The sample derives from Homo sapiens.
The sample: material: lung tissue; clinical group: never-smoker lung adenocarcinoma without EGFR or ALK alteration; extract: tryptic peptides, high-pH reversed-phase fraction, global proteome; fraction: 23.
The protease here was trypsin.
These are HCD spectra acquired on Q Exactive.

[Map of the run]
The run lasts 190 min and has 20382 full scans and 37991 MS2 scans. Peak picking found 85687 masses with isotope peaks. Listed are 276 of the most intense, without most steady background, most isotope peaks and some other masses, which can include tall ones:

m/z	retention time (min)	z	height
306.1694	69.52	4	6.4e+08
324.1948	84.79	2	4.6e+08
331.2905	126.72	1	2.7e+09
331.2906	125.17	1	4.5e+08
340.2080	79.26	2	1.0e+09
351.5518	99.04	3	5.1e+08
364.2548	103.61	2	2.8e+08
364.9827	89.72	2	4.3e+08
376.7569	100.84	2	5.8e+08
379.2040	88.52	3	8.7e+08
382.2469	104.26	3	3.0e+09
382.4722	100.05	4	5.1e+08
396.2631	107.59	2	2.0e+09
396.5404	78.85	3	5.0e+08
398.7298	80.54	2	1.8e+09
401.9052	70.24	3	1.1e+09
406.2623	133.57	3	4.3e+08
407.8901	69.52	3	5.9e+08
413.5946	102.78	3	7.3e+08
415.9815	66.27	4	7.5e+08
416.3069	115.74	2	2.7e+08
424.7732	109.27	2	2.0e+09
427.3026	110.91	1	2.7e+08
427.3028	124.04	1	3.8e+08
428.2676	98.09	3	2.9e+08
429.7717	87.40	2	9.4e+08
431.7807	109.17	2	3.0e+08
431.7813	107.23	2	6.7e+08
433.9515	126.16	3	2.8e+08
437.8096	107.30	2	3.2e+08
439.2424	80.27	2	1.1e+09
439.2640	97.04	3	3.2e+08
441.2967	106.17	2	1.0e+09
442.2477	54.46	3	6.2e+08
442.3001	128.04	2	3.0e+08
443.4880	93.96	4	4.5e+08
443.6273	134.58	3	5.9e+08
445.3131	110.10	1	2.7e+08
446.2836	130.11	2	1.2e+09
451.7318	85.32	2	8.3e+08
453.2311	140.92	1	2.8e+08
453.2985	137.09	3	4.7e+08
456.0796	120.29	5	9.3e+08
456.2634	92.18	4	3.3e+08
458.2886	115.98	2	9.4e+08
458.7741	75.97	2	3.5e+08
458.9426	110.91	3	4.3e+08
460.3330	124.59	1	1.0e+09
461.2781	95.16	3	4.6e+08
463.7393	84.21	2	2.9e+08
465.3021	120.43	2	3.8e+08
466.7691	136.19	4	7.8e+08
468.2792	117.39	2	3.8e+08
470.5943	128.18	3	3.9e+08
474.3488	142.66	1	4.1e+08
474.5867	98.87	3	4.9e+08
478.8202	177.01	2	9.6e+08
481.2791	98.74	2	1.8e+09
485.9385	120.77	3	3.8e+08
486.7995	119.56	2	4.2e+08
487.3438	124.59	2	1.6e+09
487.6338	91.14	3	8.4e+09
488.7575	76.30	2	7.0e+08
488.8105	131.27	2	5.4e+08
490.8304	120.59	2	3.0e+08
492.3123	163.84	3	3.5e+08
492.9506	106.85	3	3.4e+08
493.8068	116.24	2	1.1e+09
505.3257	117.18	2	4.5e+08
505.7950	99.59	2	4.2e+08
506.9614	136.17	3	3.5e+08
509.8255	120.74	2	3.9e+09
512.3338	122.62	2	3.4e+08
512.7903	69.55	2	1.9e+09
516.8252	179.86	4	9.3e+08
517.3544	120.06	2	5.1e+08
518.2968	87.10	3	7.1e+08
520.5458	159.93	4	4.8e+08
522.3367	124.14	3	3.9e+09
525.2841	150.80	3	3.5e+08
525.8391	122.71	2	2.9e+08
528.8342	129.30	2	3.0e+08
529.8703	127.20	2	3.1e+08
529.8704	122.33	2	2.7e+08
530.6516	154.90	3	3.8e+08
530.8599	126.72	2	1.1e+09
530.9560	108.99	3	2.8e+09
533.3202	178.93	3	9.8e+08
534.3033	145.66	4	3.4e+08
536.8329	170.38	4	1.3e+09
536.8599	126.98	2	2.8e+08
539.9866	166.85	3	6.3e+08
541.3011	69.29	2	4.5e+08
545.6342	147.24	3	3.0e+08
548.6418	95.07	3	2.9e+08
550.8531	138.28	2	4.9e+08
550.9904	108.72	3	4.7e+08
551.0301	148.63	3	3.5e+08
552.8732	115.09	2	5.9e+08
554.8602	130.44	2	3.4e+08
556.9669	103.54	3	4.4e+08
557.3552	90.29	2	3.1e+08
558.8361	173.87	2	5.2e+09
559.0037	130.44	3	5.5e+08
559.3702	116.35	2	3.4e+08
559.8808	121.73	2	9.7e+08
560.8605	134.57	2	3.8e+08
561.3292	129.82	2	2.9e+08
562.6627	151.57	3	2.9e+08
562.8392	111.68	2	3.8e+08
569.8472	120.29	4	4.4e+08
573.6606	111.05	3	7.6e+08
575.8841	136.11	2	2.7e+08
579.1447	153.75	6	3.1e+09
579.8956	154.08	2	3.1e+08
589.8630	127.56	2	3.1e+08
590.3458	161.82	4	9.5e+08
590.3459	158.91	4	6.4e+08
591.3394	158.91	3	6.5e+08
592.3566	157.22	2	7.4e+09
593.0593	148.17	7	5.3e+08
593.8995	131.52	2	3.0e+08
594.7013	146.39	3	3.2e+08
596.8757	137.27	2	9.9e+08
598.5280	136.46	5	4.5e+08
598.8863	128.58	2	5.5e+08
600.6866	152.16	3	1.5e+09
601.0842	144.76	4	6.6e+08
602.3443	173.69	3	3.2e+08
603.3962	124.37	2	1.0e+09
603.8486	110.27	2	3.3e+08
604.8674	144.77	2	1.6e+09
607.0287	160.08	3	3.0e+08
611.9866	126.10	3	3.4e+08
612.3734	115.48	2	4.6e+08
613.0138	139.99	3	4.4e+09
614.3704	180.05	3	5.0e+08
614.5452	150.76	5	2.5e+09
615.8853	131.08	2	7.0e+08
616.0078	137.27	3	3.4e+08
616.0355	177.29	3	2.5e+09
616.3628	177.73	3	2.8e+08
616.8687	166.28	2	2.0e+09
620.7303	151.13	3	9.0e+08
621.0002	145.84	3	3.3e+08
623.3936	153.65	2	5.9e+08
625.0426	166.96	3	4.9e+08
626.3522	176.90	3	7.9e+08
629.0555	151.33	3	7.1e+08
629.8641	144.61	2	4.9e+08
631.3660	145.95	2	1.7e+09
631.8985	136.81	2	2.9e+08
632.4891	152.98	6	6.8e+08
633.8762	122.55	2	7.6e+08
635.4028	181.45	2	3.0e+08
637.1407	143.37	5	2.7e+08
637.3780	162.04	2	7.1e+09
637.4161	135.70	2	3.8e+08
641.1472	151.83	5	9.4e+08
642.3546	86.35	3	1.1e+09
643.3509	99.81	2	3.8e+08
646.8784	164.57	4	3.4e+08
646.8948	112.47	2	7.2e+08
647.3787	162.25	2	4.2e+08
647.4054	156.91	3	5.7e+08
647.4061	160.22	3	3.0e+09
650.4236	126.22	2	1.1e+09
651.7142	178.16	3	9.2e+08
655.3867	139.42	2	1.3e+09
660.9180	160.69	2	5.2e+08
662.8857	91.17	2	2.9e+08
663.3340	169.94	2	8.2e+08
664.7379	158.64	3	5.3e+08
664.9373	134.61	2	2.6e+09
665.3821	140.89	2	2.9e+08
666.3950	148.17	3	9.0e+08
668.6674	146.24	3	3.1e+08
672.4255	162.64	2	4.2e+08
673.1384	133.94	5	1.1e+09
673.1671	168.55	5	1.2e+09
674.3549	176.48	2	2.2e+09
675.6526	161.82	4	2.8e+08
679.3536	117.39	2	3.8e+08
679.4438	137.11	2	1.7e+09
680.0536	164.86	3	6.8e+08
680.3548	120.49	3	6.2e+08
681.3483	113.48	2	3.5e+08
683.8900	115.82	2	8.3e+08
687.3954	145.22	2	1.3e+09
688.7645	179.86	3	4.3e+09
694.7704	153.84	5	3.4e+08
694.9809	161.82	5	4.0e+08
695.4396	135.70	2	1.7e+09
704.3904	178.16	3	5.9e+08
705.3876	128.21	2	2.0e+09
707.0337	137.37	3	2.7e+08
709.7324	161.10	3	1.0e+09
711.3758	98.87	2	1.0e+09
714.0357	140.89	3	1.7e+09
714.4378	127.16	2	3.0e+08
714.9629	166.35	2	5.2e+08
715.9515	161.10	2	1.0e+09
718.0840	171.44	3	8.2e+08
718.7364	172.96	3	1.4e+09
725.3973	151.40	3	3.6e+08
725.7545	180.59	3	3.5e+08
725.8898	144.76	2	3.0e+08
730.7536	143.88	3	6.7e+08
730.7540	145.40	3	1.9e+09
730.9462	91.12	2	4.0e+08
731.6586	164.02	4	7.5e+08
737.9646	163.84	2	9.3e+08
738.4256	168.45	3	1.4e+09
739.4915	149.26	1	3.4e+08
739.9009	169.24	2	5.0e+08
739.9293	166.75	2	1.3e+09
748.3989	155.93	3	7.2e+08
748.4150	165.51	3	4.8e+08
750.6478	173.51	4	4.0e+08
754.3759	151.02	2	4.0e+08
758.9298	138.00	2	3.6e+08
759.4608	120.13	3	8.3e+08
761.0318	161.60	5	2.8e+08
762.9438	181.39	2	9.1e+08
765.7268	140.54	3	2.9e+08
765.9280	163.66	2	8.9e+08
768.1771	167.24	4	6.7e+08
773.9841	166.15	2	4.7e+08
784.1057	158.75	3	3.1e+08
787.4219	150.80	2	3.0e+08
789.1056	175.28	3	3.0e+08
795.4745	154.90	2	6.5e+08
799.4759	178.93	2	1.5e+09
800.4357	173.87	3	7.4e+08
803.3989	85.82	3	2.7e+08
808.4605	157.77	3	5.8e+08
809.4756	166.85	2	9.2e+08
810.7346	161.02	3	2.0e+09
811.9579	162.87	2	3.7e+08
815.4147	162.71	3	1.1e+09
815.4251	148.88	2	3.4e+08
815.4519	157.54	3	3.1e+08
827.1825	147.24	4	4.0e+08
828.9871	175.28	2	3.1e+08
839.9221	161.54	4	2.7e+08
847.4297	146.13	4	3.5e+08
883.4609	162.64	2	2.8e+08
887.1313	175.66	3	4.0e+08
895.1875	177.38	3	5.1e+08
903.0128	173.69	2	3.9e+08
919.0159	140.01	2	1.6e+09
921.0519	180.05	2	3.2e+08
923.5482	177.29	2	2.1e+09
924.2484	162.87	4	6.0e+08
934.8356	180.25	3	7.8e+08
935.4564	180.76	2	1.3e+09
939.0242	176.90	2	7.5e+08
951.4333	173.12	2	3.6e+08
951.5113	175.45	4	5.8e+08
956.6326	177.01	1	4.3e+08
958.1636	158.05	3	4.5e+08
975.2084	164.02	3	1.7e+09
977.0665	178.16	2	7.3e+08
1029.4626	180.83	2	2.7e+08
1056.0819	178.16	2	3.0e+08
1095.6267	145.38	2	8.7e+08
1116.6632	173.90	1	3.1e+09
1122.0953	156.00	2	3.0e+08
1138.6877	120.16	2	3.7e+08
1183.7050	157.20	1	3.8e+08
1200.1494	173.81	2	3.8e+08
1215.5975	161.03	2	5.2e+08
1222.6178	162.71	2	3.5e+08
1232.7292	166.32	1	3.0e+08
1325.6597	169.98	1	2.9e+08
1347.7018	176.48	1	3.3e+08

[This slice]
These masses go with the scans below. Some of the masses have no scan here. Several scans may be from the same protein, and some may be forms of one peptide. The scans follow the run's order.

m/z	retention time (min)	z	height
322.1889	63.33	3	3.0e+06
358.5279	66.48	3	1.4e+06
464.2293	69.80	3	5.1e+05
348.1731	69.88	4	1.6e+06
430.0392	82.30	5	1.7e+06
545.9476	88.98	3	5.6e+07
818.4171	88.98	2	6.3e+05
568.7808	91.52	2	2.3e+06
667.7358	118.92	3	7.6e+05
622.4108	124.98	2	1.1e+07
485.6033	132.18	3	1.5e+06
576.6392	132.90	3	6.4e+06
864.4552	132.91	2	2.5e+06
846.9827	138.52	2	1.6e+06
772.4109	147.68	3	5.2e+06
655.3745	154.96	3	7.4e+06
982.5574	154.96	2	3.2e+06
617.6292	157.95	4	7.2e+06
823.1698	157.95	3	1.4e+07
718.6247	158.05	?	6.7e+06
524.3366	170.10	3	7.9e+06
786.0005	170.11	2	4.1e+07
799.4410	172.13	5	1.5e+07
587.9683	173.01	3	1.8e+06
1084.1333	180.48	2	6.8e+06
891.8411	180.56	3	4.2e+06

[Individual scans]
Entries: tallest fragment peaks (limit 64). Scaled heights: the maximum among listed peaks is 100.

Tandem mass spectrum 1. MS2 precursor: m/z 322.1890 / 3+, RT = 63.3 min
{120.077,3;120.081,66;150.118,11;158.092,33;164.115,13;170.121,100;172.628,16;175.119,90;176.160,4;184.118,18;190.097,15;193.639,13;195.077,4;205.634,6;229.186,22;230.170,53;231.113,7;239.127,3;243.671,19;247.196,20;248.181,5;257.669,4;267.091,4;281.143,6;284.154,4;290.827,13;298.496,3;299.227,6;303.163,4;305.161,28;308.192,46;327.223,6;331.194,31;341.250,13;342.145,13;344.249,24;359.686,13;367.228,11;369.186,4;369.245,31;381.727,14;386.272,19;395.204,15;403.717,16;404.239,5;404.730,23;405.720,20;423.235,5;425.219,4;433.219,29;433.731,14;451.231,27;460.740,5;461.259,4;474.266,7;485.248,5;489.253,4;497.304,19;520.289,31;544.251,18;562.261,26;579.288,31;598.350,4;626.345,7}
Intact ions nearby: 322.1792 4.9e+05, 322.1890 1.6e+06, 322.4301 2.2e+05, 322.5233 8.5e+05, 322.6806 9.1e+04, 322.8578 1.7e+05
Ranking: no reliable match

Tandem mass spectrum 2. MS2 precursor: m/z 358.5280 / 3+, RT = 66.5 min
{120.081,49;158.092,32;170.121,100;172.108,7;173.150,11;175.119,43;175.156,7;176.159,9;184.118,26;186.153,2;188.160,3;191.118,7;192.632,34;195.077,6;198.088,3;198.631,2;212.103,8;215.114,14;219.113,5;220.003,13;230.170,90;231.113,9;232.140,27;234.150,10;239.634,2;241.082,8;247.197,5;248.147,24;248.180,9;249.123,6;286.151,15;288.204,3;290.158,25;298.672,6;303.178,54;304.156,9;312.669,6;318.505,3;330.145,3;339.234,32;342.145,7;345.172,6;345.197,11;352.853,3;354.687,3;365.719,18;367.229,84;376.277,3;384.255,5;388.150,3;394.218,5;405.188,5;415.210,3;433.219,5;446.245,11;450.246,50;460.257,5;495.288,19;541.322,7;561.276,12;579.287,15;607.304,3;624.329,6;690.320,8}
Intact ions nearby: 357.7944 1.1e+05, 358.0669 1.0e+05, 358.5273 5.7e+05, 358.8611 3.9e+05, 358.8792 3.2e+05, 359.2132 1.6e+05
Ranking:
- [+229.1629]-HQEFAGR	99%
Source protein: Integrator complex subunit 13 (INTS13, Q9NVM9)
Marked peaks:
175.119,y1
232.140,y2
303.178,y3
450.246,y4
579.287,y5
367.229,b1
184.118,b1++
495.288,b2
248.147,b2++
624.329,b3
312.669,b3++
158.092,y1-NH3
215.114,y2-NH3
286.151,y3-NH3
433.219,y4-NH3
561.276,y5-H2O
690.320,y6-NH3
345.172,y6-H2O++
239.634,b2-NH3++
607.304,b3-NH3
304.156,b3-NH3++
339.234,a1
352.853,precursor-NH3+++
191.118,int FA-CO
219.113,int FA
120.081,imm. F
230.170,whole tag

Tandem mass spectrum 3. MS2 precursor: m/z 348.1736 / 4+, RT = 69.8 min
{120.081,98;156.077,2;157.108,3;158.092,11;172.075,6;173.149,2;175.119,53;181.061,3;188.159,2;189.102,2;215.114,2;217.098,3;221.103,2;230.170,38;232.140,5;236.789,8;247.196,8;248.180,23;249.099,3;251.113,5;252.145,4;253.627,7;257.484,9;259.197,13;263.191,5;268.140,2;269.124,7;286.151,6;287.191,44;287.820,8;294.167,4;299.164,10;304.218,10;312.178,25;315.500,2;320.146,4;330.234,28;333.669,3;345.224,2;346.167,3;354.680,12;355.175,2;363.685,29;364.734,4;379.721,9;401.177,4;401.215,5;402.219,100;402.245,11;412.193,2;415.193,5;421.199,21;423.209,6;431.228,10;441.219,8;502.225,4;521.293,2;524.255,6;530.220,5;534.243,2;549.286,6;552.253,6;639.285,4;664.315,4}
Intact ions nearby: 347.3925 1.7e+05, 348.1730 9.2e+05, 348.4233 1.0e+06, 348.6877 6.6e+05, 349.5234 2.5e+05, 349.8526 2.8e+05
Ranking:
- [+229.1629]-GDFDEREHR	99%
Source protein: SR-related and CTD-associated factor 8 (SCAF8, Q9UPN6)
Marked peaks:
175.119,y1
312.178,y2
441.219,y3
299.164,y4++
363.685,y5++
421.199,y6++
287.191,b1
402.219,b2
549.286,b3
664.315,b4
157.108,y1-H2O
158.092,y1-NH3
294.167,y2-H2O
423.209,y3-H2O
354.680,y5-H2O++
355.175,y5-NH3++
412.193,y6-H2O++
259.197,a1
521.293,a3
268.140,int ER-H2O
286.151,int ER
401.177,int DER
415.193,int ERE
530.220,int DERE
552.253,int EREH
120.081,imm. F
230.170,whole tag

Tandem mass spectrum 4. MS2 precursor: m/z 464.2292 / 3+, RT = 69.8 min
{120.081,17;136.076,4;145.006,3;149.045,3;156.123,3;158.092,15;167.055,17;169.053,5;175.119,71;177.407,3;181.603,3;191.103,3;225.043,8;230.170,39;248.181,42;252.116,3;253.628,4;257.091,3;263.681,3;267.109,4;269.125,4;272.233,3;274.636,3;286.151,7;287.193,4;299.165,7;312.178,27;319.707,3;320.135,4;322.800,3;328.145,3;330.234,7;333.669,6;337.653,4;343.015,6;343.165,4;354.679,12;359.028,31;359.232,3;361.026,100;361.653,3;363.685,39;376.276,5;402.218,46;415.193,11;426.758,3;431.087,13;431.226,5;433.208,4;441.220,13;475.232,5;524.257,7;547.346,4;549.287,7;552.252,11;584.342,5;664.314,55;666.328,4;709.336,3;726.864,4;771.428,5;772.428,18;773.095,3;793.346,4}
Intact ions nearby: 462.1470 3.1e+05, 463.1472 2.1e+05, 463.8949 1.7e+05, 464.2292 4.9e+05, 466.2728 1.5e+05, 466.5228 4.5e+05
Ranking:
- [+229.1629]-GDFDEREHR at M+1	99%
Source protein: SR-related and CTD-associated factor 8 (SCAF8, Q9UPN6)
Marked peaks:
175.119,y1
312.178,y2
441.220,y3
299.165,y4++
363.685,y5++
552.252,y8++
287.193,b1
402.218,b2
549.287,b3
664.314,b4
475.232,b6++
158.092,y1-NH3
709.336,y5-NH3
354.679,y5-H2O++
267.109,int EH
286.151,int ER
415.193,int ERE
120.081,imm. F
230.170,whole tag

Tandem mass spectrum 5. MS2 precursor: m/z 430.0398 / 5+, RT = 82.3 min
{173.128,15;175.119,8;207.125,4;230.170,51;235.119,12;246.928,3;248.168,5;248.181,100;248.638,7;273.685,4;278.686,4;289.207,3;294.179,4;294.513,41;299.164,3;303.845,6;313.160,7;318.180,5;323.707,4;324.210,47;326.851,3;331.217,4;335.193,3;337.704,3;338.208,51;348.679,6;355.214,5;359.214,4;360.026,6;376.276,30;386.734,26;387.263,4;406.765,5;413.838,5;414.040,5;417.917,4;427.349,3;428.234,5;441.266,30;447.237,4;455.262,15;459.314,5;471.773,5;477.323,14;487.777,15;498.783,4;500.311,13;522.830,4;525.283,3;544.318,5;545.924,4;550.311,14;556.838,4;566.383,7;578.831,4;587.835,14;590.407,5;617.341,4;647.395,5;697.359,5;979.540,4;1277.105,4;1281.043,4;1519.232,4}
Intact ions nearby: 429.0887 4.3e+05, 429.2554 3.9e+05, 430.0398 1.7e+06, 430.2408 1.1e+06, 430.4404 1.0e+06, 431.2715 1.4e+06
Ranking: no confident match

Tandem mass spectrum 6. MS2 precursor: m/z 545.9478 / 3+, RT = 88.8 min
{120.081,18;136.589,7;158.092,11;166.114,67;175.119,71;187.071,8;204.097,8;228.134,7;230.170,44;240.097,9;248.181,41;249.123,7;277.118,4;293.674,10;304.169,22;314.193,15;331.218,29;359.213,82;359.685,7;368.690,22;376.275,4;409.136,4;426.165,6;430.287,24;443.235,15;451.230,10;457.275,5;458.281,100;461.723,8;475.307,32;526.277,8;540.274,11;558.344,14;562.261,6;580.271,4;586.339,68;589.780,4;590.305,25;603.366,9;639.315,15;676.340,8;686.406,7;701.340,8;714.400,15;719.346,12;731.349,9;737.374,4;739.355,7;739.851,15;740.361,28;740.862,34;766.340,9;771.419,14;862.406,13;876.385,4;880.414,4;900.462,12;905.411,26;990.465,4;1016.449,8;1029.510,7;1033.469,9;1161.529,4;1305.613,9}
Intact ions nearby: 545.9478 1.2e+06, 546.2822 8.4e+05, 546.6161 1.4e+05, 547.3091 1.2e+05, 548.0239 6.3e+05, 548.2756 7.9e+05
Ranking:
- [+229.1629]-EVQQGEEFERR	99%
Source protein: Adenylate kinase isoenzyme 1 (AK1, P00568)
Marked peaks:
175.119,y1
331.218,y2
166.114,y2++
304.169,y4++
368.690,y5++
461.723,y7++
589.780,y9++
639.315,y10++
359.213,b1
458.281,b2
586.339,b3
714.400,b4
771.419,b5
900.462,b6
1029.510,b7
1305.613,b9
158.092,y1-NH3
314.193,y2-NH3
443.235,y3-NH3
590.305,y4-NH3
719.346,y5-NH3
359.685,y5-H2O++
905.411,y7-NH3
1033.469,y8-NH3
1161.529,y9-NH3
430.287,a2
558.344,a3
686.406,a4
540.274,precursor-NH3+++
187.071,int GE
228.134,int VQ
249.123,int EF-CO
277.118,int EF
562.261,int EFER
120.081,imm. F
230.170,whole tag

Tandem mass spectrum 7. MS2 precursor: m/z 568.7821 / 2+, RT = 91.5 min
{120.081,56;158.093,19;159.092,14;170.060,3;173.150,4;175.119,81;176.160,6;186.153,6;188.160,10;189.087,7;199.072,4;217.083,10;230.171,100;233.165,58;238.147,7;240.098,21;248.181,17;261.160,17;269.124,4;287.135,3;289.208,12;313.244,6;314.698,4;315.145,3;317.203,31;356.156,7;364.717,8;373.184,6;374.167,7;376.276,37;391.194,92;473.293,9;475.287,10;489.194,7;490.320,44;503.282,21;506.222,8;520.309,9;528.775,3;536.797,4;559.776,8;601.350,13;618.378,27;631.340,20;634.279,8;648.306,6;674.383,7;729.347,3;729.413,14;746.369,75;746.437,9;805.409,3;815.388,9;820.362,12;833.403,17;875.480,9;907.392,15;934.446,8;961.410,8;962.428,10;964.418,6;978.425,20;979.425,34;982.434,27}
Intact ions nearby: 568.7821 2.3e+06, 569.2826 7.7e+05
Ranking:
- [+229.1629]-SWQDSER	99%
Source protein: Integrator complex subunit 13 (INTS13, Q9NVM9)
Marked peaks:
175.119,y1
391.194,y3
506.222,y4
634.279,y5
820.362,y6
317.203,b1
503.282,b2
631.340,b3
746.369,b4
833.403,b5
158.093,y1-NH3
287.135,y2-NH3
373.184,y3-H2O
374.167,y3-NH3
489.194,y4-NH3
729.347,b4-NH3
815.388,b5-H2O
289.208,a1
475.287,a2
805.409,a5
559.776,precursor-H2O++
189.087,int SE-CO
199.072,int SE-H2O
217.083,int SE
315.145,int WQ
159.092,imm. W
230.171,whole tag

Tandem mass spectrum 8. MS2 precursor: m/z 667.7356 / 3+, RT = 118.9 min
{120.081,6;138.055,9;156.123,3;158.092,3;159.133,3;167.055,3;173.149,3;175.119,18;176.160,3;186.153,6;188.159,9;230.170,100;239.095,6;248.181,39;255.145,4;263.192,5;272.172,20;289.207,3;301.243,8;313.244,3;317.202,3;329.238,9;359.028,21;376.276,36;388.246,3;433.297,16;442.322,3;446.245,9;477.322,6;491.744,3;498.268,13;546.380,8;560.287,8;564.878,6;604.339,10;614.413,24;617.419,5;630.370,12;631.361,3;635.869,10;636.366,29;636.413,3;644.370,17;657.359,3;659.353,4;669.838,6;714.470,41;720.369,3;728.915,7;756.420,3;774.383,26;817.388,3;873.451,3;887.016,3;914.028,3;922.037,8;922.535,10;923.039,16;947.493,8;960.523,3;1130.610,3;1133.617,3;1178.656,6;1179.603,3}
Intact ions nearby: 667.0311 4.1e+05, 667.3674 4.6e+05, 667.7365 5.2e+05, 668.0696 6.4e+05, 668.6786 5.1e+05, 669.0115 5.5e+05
Ranking:
- [+229.1629]-SENVDVGK[+229.1629]PALGK[+229.1629]	99%
Source protein: Protein ELYS (AHCTF1, Q8WYP5)
Marked peaks:
376.276,y1
433.297,y2
546.380,y3
617.419,y4
714.470,y5
564.878,y7++
614.413,y8++
317.202,b1
446.245,b2
560.287,b3
659.353,b4
774.383,b5
873.451,b6
644.370,b8++
289.207,a1
631.361,a4
230.170,whole tag

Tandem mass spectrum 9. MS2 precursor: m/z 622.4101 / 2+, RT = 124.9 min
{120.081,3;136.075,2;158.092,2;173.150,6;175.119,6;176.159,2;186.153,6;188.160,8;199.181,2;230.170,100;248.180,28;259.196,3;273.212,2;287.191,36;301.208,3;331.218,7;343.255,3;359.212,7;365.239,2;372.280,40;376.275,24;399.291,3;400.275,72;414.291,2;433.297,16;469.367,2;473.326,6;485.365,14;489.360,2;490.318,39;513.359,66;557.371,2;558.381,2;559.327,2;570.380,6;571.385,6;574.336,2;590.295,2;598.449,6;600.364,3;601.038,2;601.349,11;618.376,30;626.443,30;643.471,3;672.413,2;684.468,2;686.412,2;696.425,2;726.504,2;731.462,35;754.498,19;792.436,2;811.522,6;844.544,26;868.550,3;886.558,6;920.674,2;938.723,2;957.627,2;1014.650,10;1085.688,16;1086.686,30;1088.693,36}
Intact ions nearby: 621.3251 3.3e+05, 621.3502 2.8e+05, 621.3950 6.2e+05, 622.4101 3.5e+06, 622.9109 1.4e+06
Ranking:
- [+229.1629]-GIIIQGGK[+229.1629]	99%
Source protein: Neuropilin-1 (NRP1, O14786)
Marked peaks:
376.275,y1
433.297,y2
490.318,y3
618.376,y4
731.462,y5
844.544,y6
957.627,y7
287.191,b1
400.275,b2
513.359,b3
626.443,b4
754.498,b5
811.522,b6
868.550,b7
600.364,y4-H2O
601.349,y4-NH3
259.196,a1
372.280,a2
485.365,a3
598.449,a4
726.504,a5
230.170,whole tag

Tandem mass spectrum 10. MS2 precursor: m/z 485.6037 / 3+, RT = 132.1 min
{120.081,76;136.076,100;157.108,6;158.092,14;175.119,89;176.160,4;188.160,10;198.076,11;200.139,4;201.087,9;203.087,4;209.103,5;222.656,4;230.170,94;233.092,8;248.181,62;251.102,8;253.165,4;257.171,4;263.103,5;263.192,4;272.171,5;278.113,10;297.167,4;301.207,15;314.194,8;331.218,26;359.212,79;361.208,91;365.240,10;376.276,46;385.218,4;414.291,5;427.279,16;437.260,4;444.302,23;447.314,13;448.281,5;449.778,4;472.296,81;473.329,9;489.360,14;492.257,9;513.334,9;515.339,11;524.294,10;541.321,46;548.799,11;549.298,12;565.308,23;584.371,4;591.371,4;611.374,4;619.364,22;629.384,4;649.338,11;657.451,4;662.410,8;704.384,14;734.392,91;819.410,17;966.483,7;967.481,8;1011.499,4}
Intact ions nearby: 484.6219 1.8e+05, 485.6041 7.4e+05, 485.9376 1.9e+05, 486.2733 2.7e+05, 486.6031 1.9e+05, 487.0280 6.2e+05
Ranking:
- [+229.1629]-ELFDYNLRR	99%
Source protein: E3 ubiquitin-protein ligase UBR4 (UBR4, Q5T4S7)
Marked peaks:
175.119,y1
331.218,y2
444.302,y3
222.656,y3++
361.208,y5++
492.257,y7++
548.799,y8++
359.212,b1
472.296,b2
619.364,b3
734.392,b4
1011.499,b6
157.108,y1-H2O
158.092,y1-NH3
314.194,y2-NH3
427.279,y3-NH3
541.321,y4-NH3
704.384,y5-NH3
819.410,y6-NH3
966.483,y7-NH3
591.371,a3
263.103,int FD
278.113,int YN
120.081,imm. F
136.076,imm. Y
230.170,whole tag
549.298,y8++ iso1

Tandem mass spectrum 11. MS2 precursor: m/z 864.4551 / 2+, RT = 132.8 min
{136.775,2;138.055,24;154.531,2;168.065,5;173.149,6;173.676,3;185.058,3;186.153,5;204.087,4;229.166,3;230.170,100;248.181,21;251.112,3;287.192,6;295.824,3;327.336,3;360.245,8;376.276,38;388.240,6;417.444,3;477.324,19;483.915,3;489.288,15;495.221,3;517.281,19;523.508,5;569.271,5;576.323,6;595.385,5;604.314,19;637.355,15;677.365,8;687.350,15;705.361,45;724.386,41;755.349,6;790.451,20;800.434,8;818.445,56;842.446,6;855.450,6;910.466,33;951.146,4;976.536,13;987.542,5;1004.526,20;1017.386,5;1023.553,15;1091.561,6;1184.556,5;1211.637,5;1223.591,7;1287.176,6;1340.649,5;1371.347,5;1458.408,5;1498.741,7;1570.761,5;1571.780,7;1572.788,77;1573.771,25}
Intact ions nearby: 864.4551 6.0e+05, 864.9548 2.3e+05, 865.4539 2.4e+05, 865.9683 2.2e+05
Ranking:
- [+229.1629]-GTESTLWSC[+57.0215]TK[+229.1629]	99%
Source protein: Macrophage receptor MARCO (MARCO, Q9UEW3)
Marked peaks:
376.276,y1
477.324,y2
637.355,y3
724.386,y4
910.466,y5
1023.553,y6
1211.637,y8
287.192,b1
388.240,b2
517.281,b3
604.314,b4
705.361,b5
818.445,b6
1004.526,b7
1091.561,b8
687.350,b5-H2O
800.434,b6-H2O
360.245,a2
489.288,a3
576.323,a4
677.365,a5
790.451,a6
976.536,a7
855.450,precursor-H2O++
230.170,whole tag

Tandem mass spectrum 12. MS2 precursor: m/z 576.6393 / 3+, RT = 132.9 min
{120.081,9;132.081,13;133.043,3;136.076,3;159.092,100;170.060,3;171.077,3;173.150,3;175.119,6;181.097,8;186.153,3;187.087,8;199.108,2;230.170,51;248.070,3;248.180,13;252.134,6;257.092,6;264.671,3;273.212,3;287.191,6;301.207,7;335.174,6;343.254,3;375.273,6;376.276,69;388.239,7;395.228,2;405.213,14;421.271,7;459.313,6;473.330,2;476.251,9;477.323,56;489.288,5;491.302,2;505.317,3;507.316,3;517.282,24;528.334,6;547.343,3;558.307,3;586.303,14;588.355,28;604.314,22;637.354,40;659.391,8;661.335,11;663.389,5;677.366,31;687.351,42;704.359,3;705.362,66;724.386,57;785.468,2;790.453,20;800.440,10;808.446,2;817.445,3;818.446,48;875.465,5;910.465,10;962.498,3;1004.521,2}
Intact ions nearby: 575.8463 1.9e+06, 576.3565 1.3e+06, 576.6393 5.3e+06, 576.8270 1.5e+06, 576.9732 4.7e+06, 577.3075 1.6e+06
The same neutral mass as scan 11, in a different charge state and at about the same time. Shared peaks include scan 11's b5, b6, b7, y1, y2, y3, y4 and y5.
Ranking:
- [+229.1629]-GTESTLWSC[+57.0215]TK[+229.1629]	99%
Source protein: Macrophage receptor MARCO (MARCO, Q9UEW3)
Marked peaks:
376.276,y1
477.323,y2
637.354,y3
724.386,y4
910.465,y5
287.191,b1
388.239,b2
517.282,b3
604.314,b4
705.362,b5
818.446,b6
1004.521,b7
459.313,y2-H2O
586.303,b4-H2O
687.351,b5-H2O
800.440,b6-H2O
489.288,a3
677.366,a5
790.453,a6
248.070,int SC[+57.0215]
133.043,imm. C(cam)
159.092,imm. W
230.170,whole tag

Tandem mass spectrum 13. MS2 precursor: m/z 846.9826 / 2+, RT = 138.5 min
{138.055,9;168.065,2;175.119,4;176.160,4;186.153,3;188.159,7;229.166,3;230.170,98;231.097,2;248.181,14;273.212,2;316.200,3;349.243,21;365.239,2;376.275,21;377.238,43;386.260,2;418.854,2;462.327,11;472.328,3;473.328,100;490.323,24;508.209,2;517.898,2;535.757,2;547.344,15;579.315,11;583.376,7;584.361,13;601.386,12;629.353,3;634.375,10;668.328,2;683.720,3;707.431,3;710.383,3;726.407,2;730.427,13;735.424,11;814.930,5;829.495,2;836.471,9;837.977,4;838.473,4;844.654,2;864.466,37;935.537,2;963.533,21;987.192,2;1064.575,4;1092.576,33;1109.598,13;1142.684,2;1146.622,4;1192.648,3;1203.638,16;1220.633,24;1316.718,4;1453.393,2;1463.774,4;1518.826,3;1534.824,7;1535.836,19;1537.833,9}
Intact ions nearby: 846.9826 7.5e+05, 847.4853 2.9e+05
Ranking:
- [+229.1629]-FLGSTEVEQPK[+229.1629]	99%
Source protein: PTB domain-containing engulfment adapter protein 1 (GULP1, Q9UBP9)
Marked peaks:
376.275,y1
473.328,y2
601.386,y3
730.427,y4
829.495,y5
1146.622,y8
1203.638,y9
1316.718,y10
377.238,b1
490.323,b2
547.344,b3
634.375,b4
735.424,b5
864.466,b6
963.533,b7
1092.576,b8
1220.633,b9
583.376,y3-H2O
584.361,y3-NH3
349.243,a1
462.327,a2
707.431,a5
836.471,a6
935.537,a7
1064.575,a8
1192.648,a9
837.977,precursor-H2O++
838.473,precursor-NH3++
231.097,int TE
230.170,whole tag

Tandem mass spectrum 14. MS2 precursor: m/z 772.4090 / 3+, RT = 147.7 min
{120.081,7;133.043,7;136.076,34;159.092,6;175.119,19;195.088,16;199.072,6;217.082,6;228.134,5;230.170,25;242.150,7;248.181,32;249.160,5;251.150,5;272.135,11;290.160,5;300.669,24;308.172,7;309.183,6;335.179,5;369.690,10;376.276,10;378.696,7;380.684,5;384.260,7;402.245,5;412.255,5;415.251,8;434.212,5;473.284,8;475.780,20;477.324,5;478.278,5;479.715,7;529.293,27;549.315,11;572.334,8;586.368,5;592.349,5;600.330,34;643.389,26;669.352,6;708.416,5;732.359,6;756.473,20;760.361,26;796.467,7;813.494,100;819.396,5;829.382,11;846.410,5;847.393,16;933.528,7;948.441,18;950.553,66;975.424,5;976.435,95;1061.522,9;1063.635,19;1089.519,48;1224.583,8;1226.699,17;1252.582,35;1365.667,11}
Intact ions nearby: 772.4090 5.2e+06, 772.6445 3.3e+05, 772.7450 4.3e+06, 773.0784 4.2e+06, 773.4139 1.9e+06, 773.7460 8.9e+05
Ranking:
- [+229.1629]-GQNAC[+57.0215]SEIYIHGLGLAINR	99%
Source protein: Ribonuclease P protein subunit p20 (POP7, O75817)
Marked peaks:
175.119,y1
402.245,y3
473.284,y4
586.368,y5
643.389,y6
756.473,y7
813.494,y8
950.553,y9
475.780,y9++
1063.635,y10
1226.699,y11
415.251,b2
529.293,b3
600.330,b4
760.361,b5
847.393,b6
976.435,b7
1089.519,b8
1252.582,b9
1365.667,b10
272.135,y2-NH3
796.467,y8-NH3
933.528,y9-NH3
829.382,b6-H2O
572.334,a4
819.396,a6
948.441,a7
1061.522,a8
1224.583,a9
195.088,int HG
199.072,int SE-H2O
217.082,int SE
228.134,int IN
242.150,int GLA
251.150,int IH
308.172,int IHG
412.255,int LAIN
133.043,imm. C(cam)
136.076,imm. Y
230.170,whole tag

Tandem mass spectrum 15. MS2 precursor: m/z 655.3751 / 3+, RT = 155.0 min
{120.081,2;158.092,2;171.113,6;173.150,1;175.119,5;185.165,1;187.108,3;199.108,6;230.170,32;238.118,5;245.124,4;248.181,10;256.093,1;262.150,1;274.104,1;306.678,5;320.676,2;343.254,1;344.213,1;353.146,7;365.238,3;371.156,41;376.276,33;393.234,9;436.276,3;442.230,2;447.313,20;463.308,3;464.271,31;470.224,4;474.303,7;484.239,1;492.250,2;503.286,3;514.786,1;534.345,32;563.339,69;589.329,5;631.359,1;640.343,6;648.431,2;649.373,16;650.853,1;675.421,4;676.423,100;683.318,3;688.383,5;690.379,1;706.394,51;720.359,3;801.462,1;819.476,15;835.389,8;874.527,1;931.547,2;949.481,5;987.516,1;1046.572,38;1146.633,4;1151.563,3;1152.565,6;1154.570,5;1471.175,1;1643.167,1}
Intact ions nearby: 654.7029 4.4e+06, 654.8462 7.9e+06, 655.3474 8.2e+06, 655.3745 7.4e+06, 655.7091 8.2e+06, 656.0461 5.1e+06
Ranking:
- [+229.1629]-YAVLPTGDVIGDSAK[+229.1629]	99%
Source protein: Alpha-2-macroglobulin (A2M, P01023)
Marked peaks:
376.276,y1
447.313,y2
534.345,y3
649.373,y4
706.394,y5
819.476,y6
393.234,b1
464.271,b2
563.339,b3
676.423,b4
874.527,b6
931.547,b7
1046.572,b8
631.359,y4-H2O
688.383,y5-H2O
801.462,y6-H2O
365.238,a1
436.276,a2
648.431,a4
171.113,int AV
199.108,int PT
256.093,int TGD-H2O
274.104,int TGD
371.156,int PTGD
470.224,int PTGDV
230.170,whole tag

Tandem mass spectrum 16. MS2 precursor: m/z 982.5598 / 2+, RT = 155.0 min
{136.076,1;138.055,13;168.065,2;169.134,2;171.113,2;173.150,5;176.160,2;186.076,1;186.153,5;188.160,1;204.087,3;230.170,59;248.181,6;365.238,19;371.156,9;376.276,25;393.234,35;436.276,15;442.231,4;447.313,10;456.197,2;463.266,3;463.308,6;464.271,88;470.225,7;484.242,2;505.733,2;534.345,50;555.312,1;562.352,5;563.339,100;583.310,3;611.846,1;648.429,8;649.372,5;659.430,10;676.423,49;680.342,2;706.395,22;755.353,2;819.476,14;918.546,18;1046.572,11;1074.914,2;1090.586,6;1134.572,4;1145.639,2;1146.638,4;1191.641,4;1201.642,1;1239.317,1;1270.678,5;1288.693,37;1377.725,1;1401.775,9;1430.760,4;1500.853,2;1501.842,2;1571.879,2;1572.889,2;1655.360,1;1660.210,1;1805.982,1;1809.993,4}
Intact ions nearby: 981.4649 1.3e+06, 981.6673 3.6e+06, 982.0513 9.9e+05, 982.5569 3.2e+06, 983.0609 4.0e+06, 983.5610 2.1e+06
Same neutral mass as scan 15, in a different charge state and at about the same time. Shared peaks include scan 15's b4, b8, y1, y2, y3, y4, y5 and y6.
Ranking:
- [+229.1629]-YAVLPTGDVIGDSAK[+229.1629]	99%
Source protein: Alpha-2-macroglobulin (A2M, P01023)
Marked peaks:
376.276,y1
447.313,y2
534.345,y3
649.372,y4
706.395,y5
819.476,y6
918.546,y7
1090.586,y9
1191.641,y10
1288.693,y11
1401.775,y12
1500.853,y13
1571.879,y14
393.234,b1
464.271,b2
563.339,b3
676.423,b4
1046.572,b8
1145.639,b9
1430.760,b12
1270.678,y11-H2O
365.238,a1
436.276,a2
648.429,a4
171.113,int AV
371.156,int PTGD
470.225,int PTGDV
583.310,int PTGDVI
136.076,imm. Y
230.170,whole tag
1572.889,y14 iso1

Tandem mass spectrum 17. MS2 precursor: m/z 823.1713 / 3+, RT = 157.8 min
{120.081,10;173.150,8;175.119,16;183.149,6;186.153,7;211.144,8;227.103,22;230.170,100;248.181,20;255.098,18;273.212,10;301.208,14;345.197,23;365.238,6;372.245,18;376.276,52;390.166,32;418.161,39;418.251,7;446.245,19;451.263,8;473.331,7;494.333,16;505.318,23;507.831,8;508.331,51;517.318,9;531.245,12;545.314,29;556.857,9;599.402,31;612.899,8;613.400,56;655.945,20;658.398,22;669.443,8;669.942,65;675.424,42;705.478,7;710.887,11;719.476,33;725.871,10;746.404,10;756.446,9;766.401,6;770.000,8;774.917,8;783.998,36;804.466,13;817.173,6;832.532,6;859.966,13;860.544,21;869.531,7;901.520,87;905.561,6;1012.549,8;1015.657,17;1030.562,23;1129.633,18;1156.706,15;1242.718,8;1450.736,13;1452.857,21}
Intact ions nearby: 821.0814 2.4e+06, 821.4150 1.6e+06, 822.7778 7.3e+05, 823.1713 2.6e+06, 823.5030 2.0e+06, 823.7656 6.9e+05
Ranking:
- [+229.1629]-DTVIK[+229.1629]PLLVEPEGLEK[+229.1629]	99%
Source protein: Alpha-2-macroglobulin (A2M, P01023)
Marked peaks:
376.276,y1
505.318,y2
675.424,y4
804.466,y5
901.520,y6
451.263,y6++
1030.562,y7
1129.633,y8
1242.718,y9
1452.857,y11
905.561,y12++
345.197,b1
446.245,b2
545.314,b3
658.398,b4
1015.657,b5
508.331,b5++
556.857,b6++
613.400,b7++
669.942,b8++
719.476,b9++
783.998,b10++
1012.549,y7-H2O
418.251,a2
517.318,a3
817.173,precursor-H2O+++
183.149,int PL-CO
211.144,int PL
227.103,int EP
230.170,whole tag

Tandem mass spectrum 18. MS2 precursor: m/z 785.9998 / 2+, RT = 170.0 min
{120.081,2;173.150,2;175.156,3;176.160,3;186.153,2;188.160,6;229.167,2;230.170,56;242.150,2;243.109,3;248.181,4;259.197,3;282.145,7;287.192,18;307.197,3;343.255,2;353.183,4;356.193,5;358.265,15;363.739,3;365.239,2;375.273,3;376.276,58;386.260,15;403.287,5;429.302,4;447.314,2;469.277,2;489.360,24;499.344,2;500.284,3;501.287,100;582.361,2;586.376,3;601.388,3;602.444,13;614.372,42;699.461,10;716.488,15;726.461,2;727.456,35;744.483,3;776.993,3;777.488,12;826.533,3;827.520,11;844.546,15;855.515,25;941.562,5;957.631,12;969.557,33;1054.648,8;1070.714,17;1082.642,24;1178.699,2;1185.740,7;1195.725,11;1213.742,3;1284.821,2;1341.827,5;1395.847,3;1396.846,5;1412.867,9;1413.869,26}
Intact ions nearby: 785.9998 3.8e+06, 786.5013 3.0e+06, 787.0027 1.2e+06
Ranking:
- [+229.1629]-GVDLLQNLIK[+229.1629]	99%
Source protein: Arf-GAP with SH3 domain, ANK repeat and PH domain-containing protein 1 (ASAP1, Q9ULH1) (or a close relative)
Marked peaks:
376.276,y1
489.360,y2
602.444,y3
716.488,y4
844.546,y5
957.631,y6
1070.714,y7
1185.740,y8
1284.821,y9
287.192,b1
386.260,b2
501.287,b3
614.372,b4
727.456,b5
855.515,b6
969.557,b7
1082.642,b8
1195.725,b9
699.461,y4-NH3
827.520,y5-NH3
1178.699,b9-NH3
259.197,a1
358.265,a2
586.376,a4
941.562,a7
1054.648,a8
776.993,precursor-H2O++
777.488,precursor-NH3++
242.150,int LQ
243.109,int QN
356.193,int LQN
469.277,int LLQN
230.170,whole tag

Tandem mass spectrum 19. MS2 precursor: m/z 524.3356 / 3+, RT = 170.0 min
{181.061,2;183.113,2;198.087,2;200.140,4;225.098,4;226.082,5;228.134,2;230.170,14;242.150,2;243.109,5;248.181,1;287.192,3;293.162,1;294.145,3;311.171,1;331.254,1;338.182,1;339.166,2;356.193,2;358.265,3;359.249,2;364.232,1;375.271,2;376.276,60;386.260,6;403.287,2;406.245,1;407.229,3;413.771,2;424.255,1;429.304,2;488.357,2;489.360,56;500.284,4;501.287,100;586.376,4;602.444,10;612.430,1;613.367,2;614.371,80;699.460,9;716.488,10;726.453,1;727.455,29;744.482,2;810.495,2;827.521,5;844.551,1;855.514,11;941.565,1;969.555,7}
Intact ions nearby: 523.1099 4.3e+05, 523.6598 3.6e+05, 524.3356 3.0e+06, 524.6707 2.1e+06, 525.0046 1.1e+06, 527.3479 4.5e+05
The same neutral mass as scan 18, in a different charge state and at about the same time. Recurring here: scan 18's b5, b6, b7, y1, y2, y3, y4 and y5.
Ranking:
- [+229.1629]-GVDLLQNLIK[+229.1629]	99%
Source protein: Arf-GAP with SH3 domain, ANK repeat and PH domain-containing protein 1 (ASAP1, Q9ULH1) (or a close relative)
Marked peaks:
376.276,y1
489.360,y2
602.444,y3
716.488,y4
844.551,y5
287.192,b1
386.260,b2
501.287,b3
614.371,b4
727.455,b5
855.514,b6
969.555,b7
359.249,y1-NH3
699.460,y4-NH3
827.521,y5-NH3
358.265,a2
586.376,a4
941.565,a7
200.140,int NL-CO
228.134,int NL
242.150,int LQ
243.109,int QN
356.193,int LQN
230.170,whole tag

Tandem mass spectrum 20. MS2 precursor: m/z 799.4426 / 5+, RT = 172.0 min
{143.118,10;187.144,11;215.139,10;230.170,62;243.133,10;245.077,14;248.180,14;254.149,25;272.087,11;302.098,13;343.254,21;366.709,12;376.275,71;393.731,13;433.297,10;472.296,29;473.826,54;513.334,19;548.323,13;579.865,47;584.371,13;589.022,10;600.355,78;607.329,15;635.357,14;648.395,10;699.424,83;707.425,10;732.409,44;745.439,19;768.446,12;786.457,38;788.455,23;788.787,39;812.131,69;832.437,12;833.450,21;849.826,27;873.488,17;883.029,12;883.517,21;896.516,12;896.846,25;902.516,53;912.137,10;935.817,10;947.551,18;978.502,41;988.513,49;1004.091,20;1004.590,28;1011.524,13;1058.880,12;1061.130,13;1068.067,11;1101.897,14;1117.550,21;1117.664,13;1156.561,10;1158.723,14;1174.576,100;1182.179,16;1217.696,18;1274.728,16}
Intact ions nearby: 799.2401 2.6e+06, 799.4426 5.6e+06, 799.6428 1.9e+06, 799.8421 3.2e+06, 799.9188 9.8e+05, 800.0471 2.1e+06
Ranking:
- [+229.1629]-LEQVSSDEGIGTLAENLLEALREHPDVNK[+229.1629]K[+229.1629] at M+1	98%
Source protein: E3 ubiquitin-protein ligase UBR4 (UBR4, Q5T4S7)
Marked peaks:
376.275,y1
473.826,y4++
1158.723,y6
579.865,y6++
648.395,y7++
883.029,y11++
589.022,y11+++
947.551,y12++
1004.091,y13++
707.425,y14+++
1117.664,y15++
745.439,y15+++
1182.179,y16++
788.455,y16+++
1217.696,y17++
812.131,y17+++
849.826,y18+++
883.517,y19+++
902.516,y20+++
343.254,b1
472.296,b2
600.355,b3
699.424,b4
786.457,b5
873.488,b6
988.513,b7
1117.550,b8
1174.576,b9
768.446,b5-H2O
1156.561,b9-H2O
187.144,int TL-CO
215.139,int TL
243.133,int LE
245.077,int DE
302.098,int DEG
230.170,whole tag
788.787,y16+++ iso1
1004.590,y13++ iso1

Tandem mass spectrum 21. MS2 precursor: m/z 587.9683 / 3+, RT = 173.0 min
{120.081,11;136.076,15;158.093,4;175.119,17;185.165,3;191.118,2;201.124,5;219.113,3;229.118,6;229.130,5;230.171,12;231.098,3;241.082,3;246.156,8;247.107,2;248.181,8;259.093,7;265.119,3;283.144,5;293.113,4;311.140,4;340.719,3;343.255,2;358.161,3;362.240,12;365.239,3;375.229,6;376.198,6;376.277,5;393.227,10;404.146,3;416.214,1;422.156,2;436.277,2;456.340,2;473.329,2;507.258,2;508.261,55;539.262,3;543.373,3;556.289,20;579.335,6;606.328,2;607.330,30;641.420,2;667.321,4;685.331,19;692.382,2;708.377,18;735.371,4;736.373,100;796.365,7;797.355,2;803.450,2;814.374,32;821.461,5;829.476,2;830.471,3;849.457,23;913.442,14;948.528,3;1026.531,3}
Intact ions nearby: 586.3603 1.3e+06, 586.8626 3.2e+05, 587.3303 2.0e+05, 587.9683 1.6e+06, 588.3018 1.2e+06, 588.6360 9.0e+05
Ranking:
- [+229.1629]-YDVEIVEEYFAR	99%
Source protein: E3 ubiquitin-protein ligase UBR4 (UBR4, Q5T4S7)
Marked peaks:
175.119,y1
246.156,y2
556.289,y4
685.331,y5
814.374,y6
913.442,y7
1026.531,y8
508.261,b2
607.330,b3
736.373,b4
849.457,b5
948.528,b6
158.093,y1-NH3
229.130,y2-NH3
376.198,y3-NH3
539.262,y4-NH3
667.321,y5-H2O
796.365,y6-H2O
797.355,y6-NH3
365.239,a1
579.335,a3
708.377,a4
821.461,a5
191.118,int FA-CO
201.124,int VE-CO
219.113,int FA
229.118,int VE
231.098,int EE-CO
241.082,int EE-H2O
259.093,int EE
265.119,int EY-CO
283.144,int YF-CO
293.113,int EY
311.140,int YF
358.161,int VEE
404.146,int EEY-H2O
422.156,int EEY
120.081,imm. F
136.076,imm. Y
230.171,whole tag

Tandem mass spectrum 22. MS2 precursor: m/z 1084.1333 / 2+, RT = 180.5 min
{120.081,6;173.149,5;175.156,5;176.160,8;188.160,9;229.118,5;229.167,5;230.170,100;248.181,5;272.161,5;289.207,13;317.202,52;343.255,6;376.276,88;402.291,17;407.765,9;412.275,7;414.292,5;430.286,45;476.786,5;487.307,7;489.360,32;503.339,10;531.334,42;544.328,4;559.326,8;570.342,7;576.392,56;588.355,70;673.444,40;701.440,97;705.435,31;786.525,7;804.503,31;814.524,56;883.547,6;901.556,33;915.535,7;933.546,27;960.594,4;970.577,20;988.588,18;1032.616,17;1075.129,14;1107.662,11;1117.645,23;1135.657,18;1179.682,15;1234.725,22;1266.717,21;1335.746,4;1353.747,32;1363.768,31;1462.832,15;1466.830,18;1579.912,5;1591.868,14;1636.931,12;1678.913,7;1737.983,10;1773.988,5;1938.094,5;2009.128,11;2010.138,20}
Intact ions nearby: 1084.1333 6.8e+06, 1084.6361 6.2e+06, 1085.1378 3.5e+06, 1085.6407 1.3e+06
Ranking:
- [+229.1629]-SLTGLLSSFVEVESIK[+229.1629]	99%
Source protein: E3 ubiquitin-protein ligase UBR4 (UBR4, Q5T4S7)
Marked peaks:
376.276,y1
489.360,y2
576.392,y3
705.435,y4
804.503,y5
933.546,y6
1032.616,y7
1179.682,y8
1266.717,y9
1353.747,y10
1466.830,y11
1579.912,y12
1636.931,y13
1737.983,y14
317.202,b1
430.286,b2
531.334,b3
588.355,b4
701.440,b5
814.524,b6
901.556,b7
988.588,b8
1135.657,b9
1234.725,b10
1363.768,b11
1462.832,b12
1591.868,b13
1678.913,b14
915.535,y6-H2O
1335.746,y10-H2O
412.275,b2-H2O
570.342,b4-H2O
883.547,b7-H2O
970.577,b8-H2O
1117.645,b9-H2O
1773.988,b15-H2O
289.207,a1
402.291,a2
503.339,a3
673.444,a5
786.525,a6
960.594,a8
1107.662,a9
1075.129,precursor-H2O++
229.118,int VE
272.161,int LTG
120.081,imm. F
230.170,whole tag

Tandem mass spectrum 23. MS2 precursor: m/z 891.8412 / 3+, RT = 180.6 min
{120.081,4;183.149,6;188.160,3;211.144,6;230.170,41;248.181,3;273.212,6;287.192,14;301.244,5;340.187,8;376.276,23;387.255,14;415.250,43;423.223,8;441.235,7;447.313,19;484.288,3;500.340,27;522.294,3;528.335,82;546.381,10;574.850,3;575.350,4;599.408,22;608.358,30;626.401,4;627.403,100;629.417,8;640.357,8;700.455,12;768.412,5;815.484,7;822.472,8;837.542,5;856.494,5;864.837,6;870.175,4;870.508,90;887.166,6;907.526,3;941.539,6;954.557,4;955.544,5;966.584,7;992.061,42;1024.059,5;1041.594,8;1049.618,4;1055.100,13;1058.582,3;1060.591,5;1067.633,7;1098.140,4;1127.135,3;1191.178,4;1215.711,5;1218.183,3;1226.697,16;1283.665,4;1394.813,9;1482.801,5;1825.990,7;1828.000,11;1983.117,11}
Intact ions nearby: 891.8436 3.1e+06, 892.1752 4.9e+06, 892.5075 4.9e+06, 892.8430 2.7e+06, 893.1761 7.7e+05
Ranking:
- [+229.1629]-GQLVPLETVLDMLRDAM[+15.9949]VAK[+229.1629]	85%
- [+229.1629]-GQLVPLETVLDM[+15.9949]LRDAMVAK[+229.1629]	15%
Source protein: Adenylate kinase isoenzyme 1 (AK1, P00568)
Marked peaks, assuming the first:
376.276,y1
447.313,y2
546.381,y3
640.357,y9++
1024.059,y16++
287.192,b1
415.250,b2
528.335,b3
627.403,b4
837.542,b6
966.584,b7
1067.633,b8
1394.813,b11
629.417,y4-CH4SO
700.455,y5-CH4SO
815.484,y6-CH4SO
1215.711,y9-CH4SO
608.358,y9-CH4SO++
1983.117,y16-CH4SO
992.061,y16-CH4SO++
1049.618,b8-H2O
387.255,a2
500.340,a3
599.408,a4
870.508,precursor-CH4SO+++
183.149,int PL-CO
211.144,int PL
340.187,int PLE
441.235,int PLET
230.170,whole tag

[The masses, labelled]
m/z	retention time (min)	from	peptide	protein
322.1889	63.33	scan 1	not assigned	-
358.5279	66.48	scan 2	[+229.1629]-HQEFAGR	INTS13
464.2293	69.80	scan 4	[+229.1629]-GDFDEREHR at M+1	SCAF8
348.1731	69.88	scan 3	[+229.1629]-GDFDEREHR	SCAF8
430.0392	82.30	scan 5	not assigned	-
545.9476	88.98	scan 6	[+229.1629]-EVQQGEEFERR	AK1
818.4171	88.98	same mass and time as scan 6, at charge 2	[+229.1629]-EVQQGEEFERR	AK1
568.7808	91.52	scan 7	[+229.1629]-SWQDSER	INTS13
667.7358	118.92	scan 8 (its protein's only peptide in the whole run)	[+229.1629]-SENVDVGK[+229.1629]PALGK[+229.1629]	AHCTF1 (rests on one peptide)
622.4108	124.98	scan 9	[+229.1629]-GIIIQGGK[+229.1629]	NRP1
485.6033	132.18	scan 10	[+229.1629]-ELFDYNLRR	UBR4
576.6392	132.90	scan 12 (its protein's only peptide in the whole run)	[+229.1629]-GTESTLWSC[+57.0215]TK[+229.1629]	MARCO (rests on one peptide)
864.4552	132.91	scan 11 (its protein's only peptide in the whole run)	[+229.1629]-GTESTLWSC[+57.0215]TK[+229.1629]	MARCO (rests on one peptide)
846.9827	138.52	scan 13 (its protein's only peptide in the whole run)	[+229.1629]-FLGSTEVEQPK[+229.1629]	GULP1 (rests on one peptide)
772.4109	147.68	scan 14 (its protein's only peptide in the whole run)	[+229.1629]-GQNAC[+57.0215]SEIYIHGLGLAINR	POP7 (rests on one peptide)
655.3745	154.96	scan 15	[+229.1629]-YAVLPTGDVIGDSAK[+229.1629]	A2M
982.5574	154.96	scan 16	[+229.1629]-YAVLPTGDVIGDSAK[+229.1629]	A2M
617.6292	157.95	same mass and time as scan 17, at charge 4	[+229.1629]-DTVIK[+229.1629]PLLVEPEGLEK[+229.1629]	A2M
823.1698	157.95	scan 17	[+229.1629]-DTVIK[+229.1629]PLLVEPEGLEK[+229.1629]	A2M
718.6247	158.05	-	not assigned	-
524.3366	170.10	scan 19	[+229.1629]-GVDLLQNLIK[+229.1629]	ASAP1 (or a close relative)
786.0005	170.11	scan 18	[+229.1629]-GVDLLQNLIK[+229.1629]	ASAP1 (or a close relative)
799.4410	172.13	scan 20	[+229.1629]-LEQVSSDEGIGTLAENLLEALREHPDVNK[+229.1629]K[+229.1629] at M+1	UBR4
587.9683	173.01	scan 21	[+229.1629]-YDVEIVEEYFAR	UBR4
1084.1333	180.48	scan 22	[+229.1629]-SLTGLLSSFVEVESIK[+229.1629]	UBR4
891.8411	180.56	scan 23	[+229.1629]-GQLVPLETVLDMLRDAM[+15.9949]VAK[+229.1629] (site uncertain)	AK1

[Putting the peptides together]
- Scans 2 and 7: 2 peptides of Integrator complex subunit 13 (INTS13, Q9NVM9). These scans cover residues 596-602 and 669-675 of its 706 residues.
- Scans 6 and 23: 2 peptides of Adenylate kinase isoenzyme 1 (AK1, P00568). These scans cover residues 64-83 and 98-108 of its 194 residues.
- Scans 10, 20, 21 and 22: 4 peptides of E3 ubiquitin-protein ligase UBR4 (UBR4, Q5T4S7). These scans cover residues 1085-1096, 3908-3916, 4240-4255 and 4751-4780 of its 5183 residues.
- Scans 15, 16 and 17: 2 peptides of Alpha-2-macroglobulin (A2M, P01023). These scans cover residues 543-557 and 897-912 of its 1474 residues.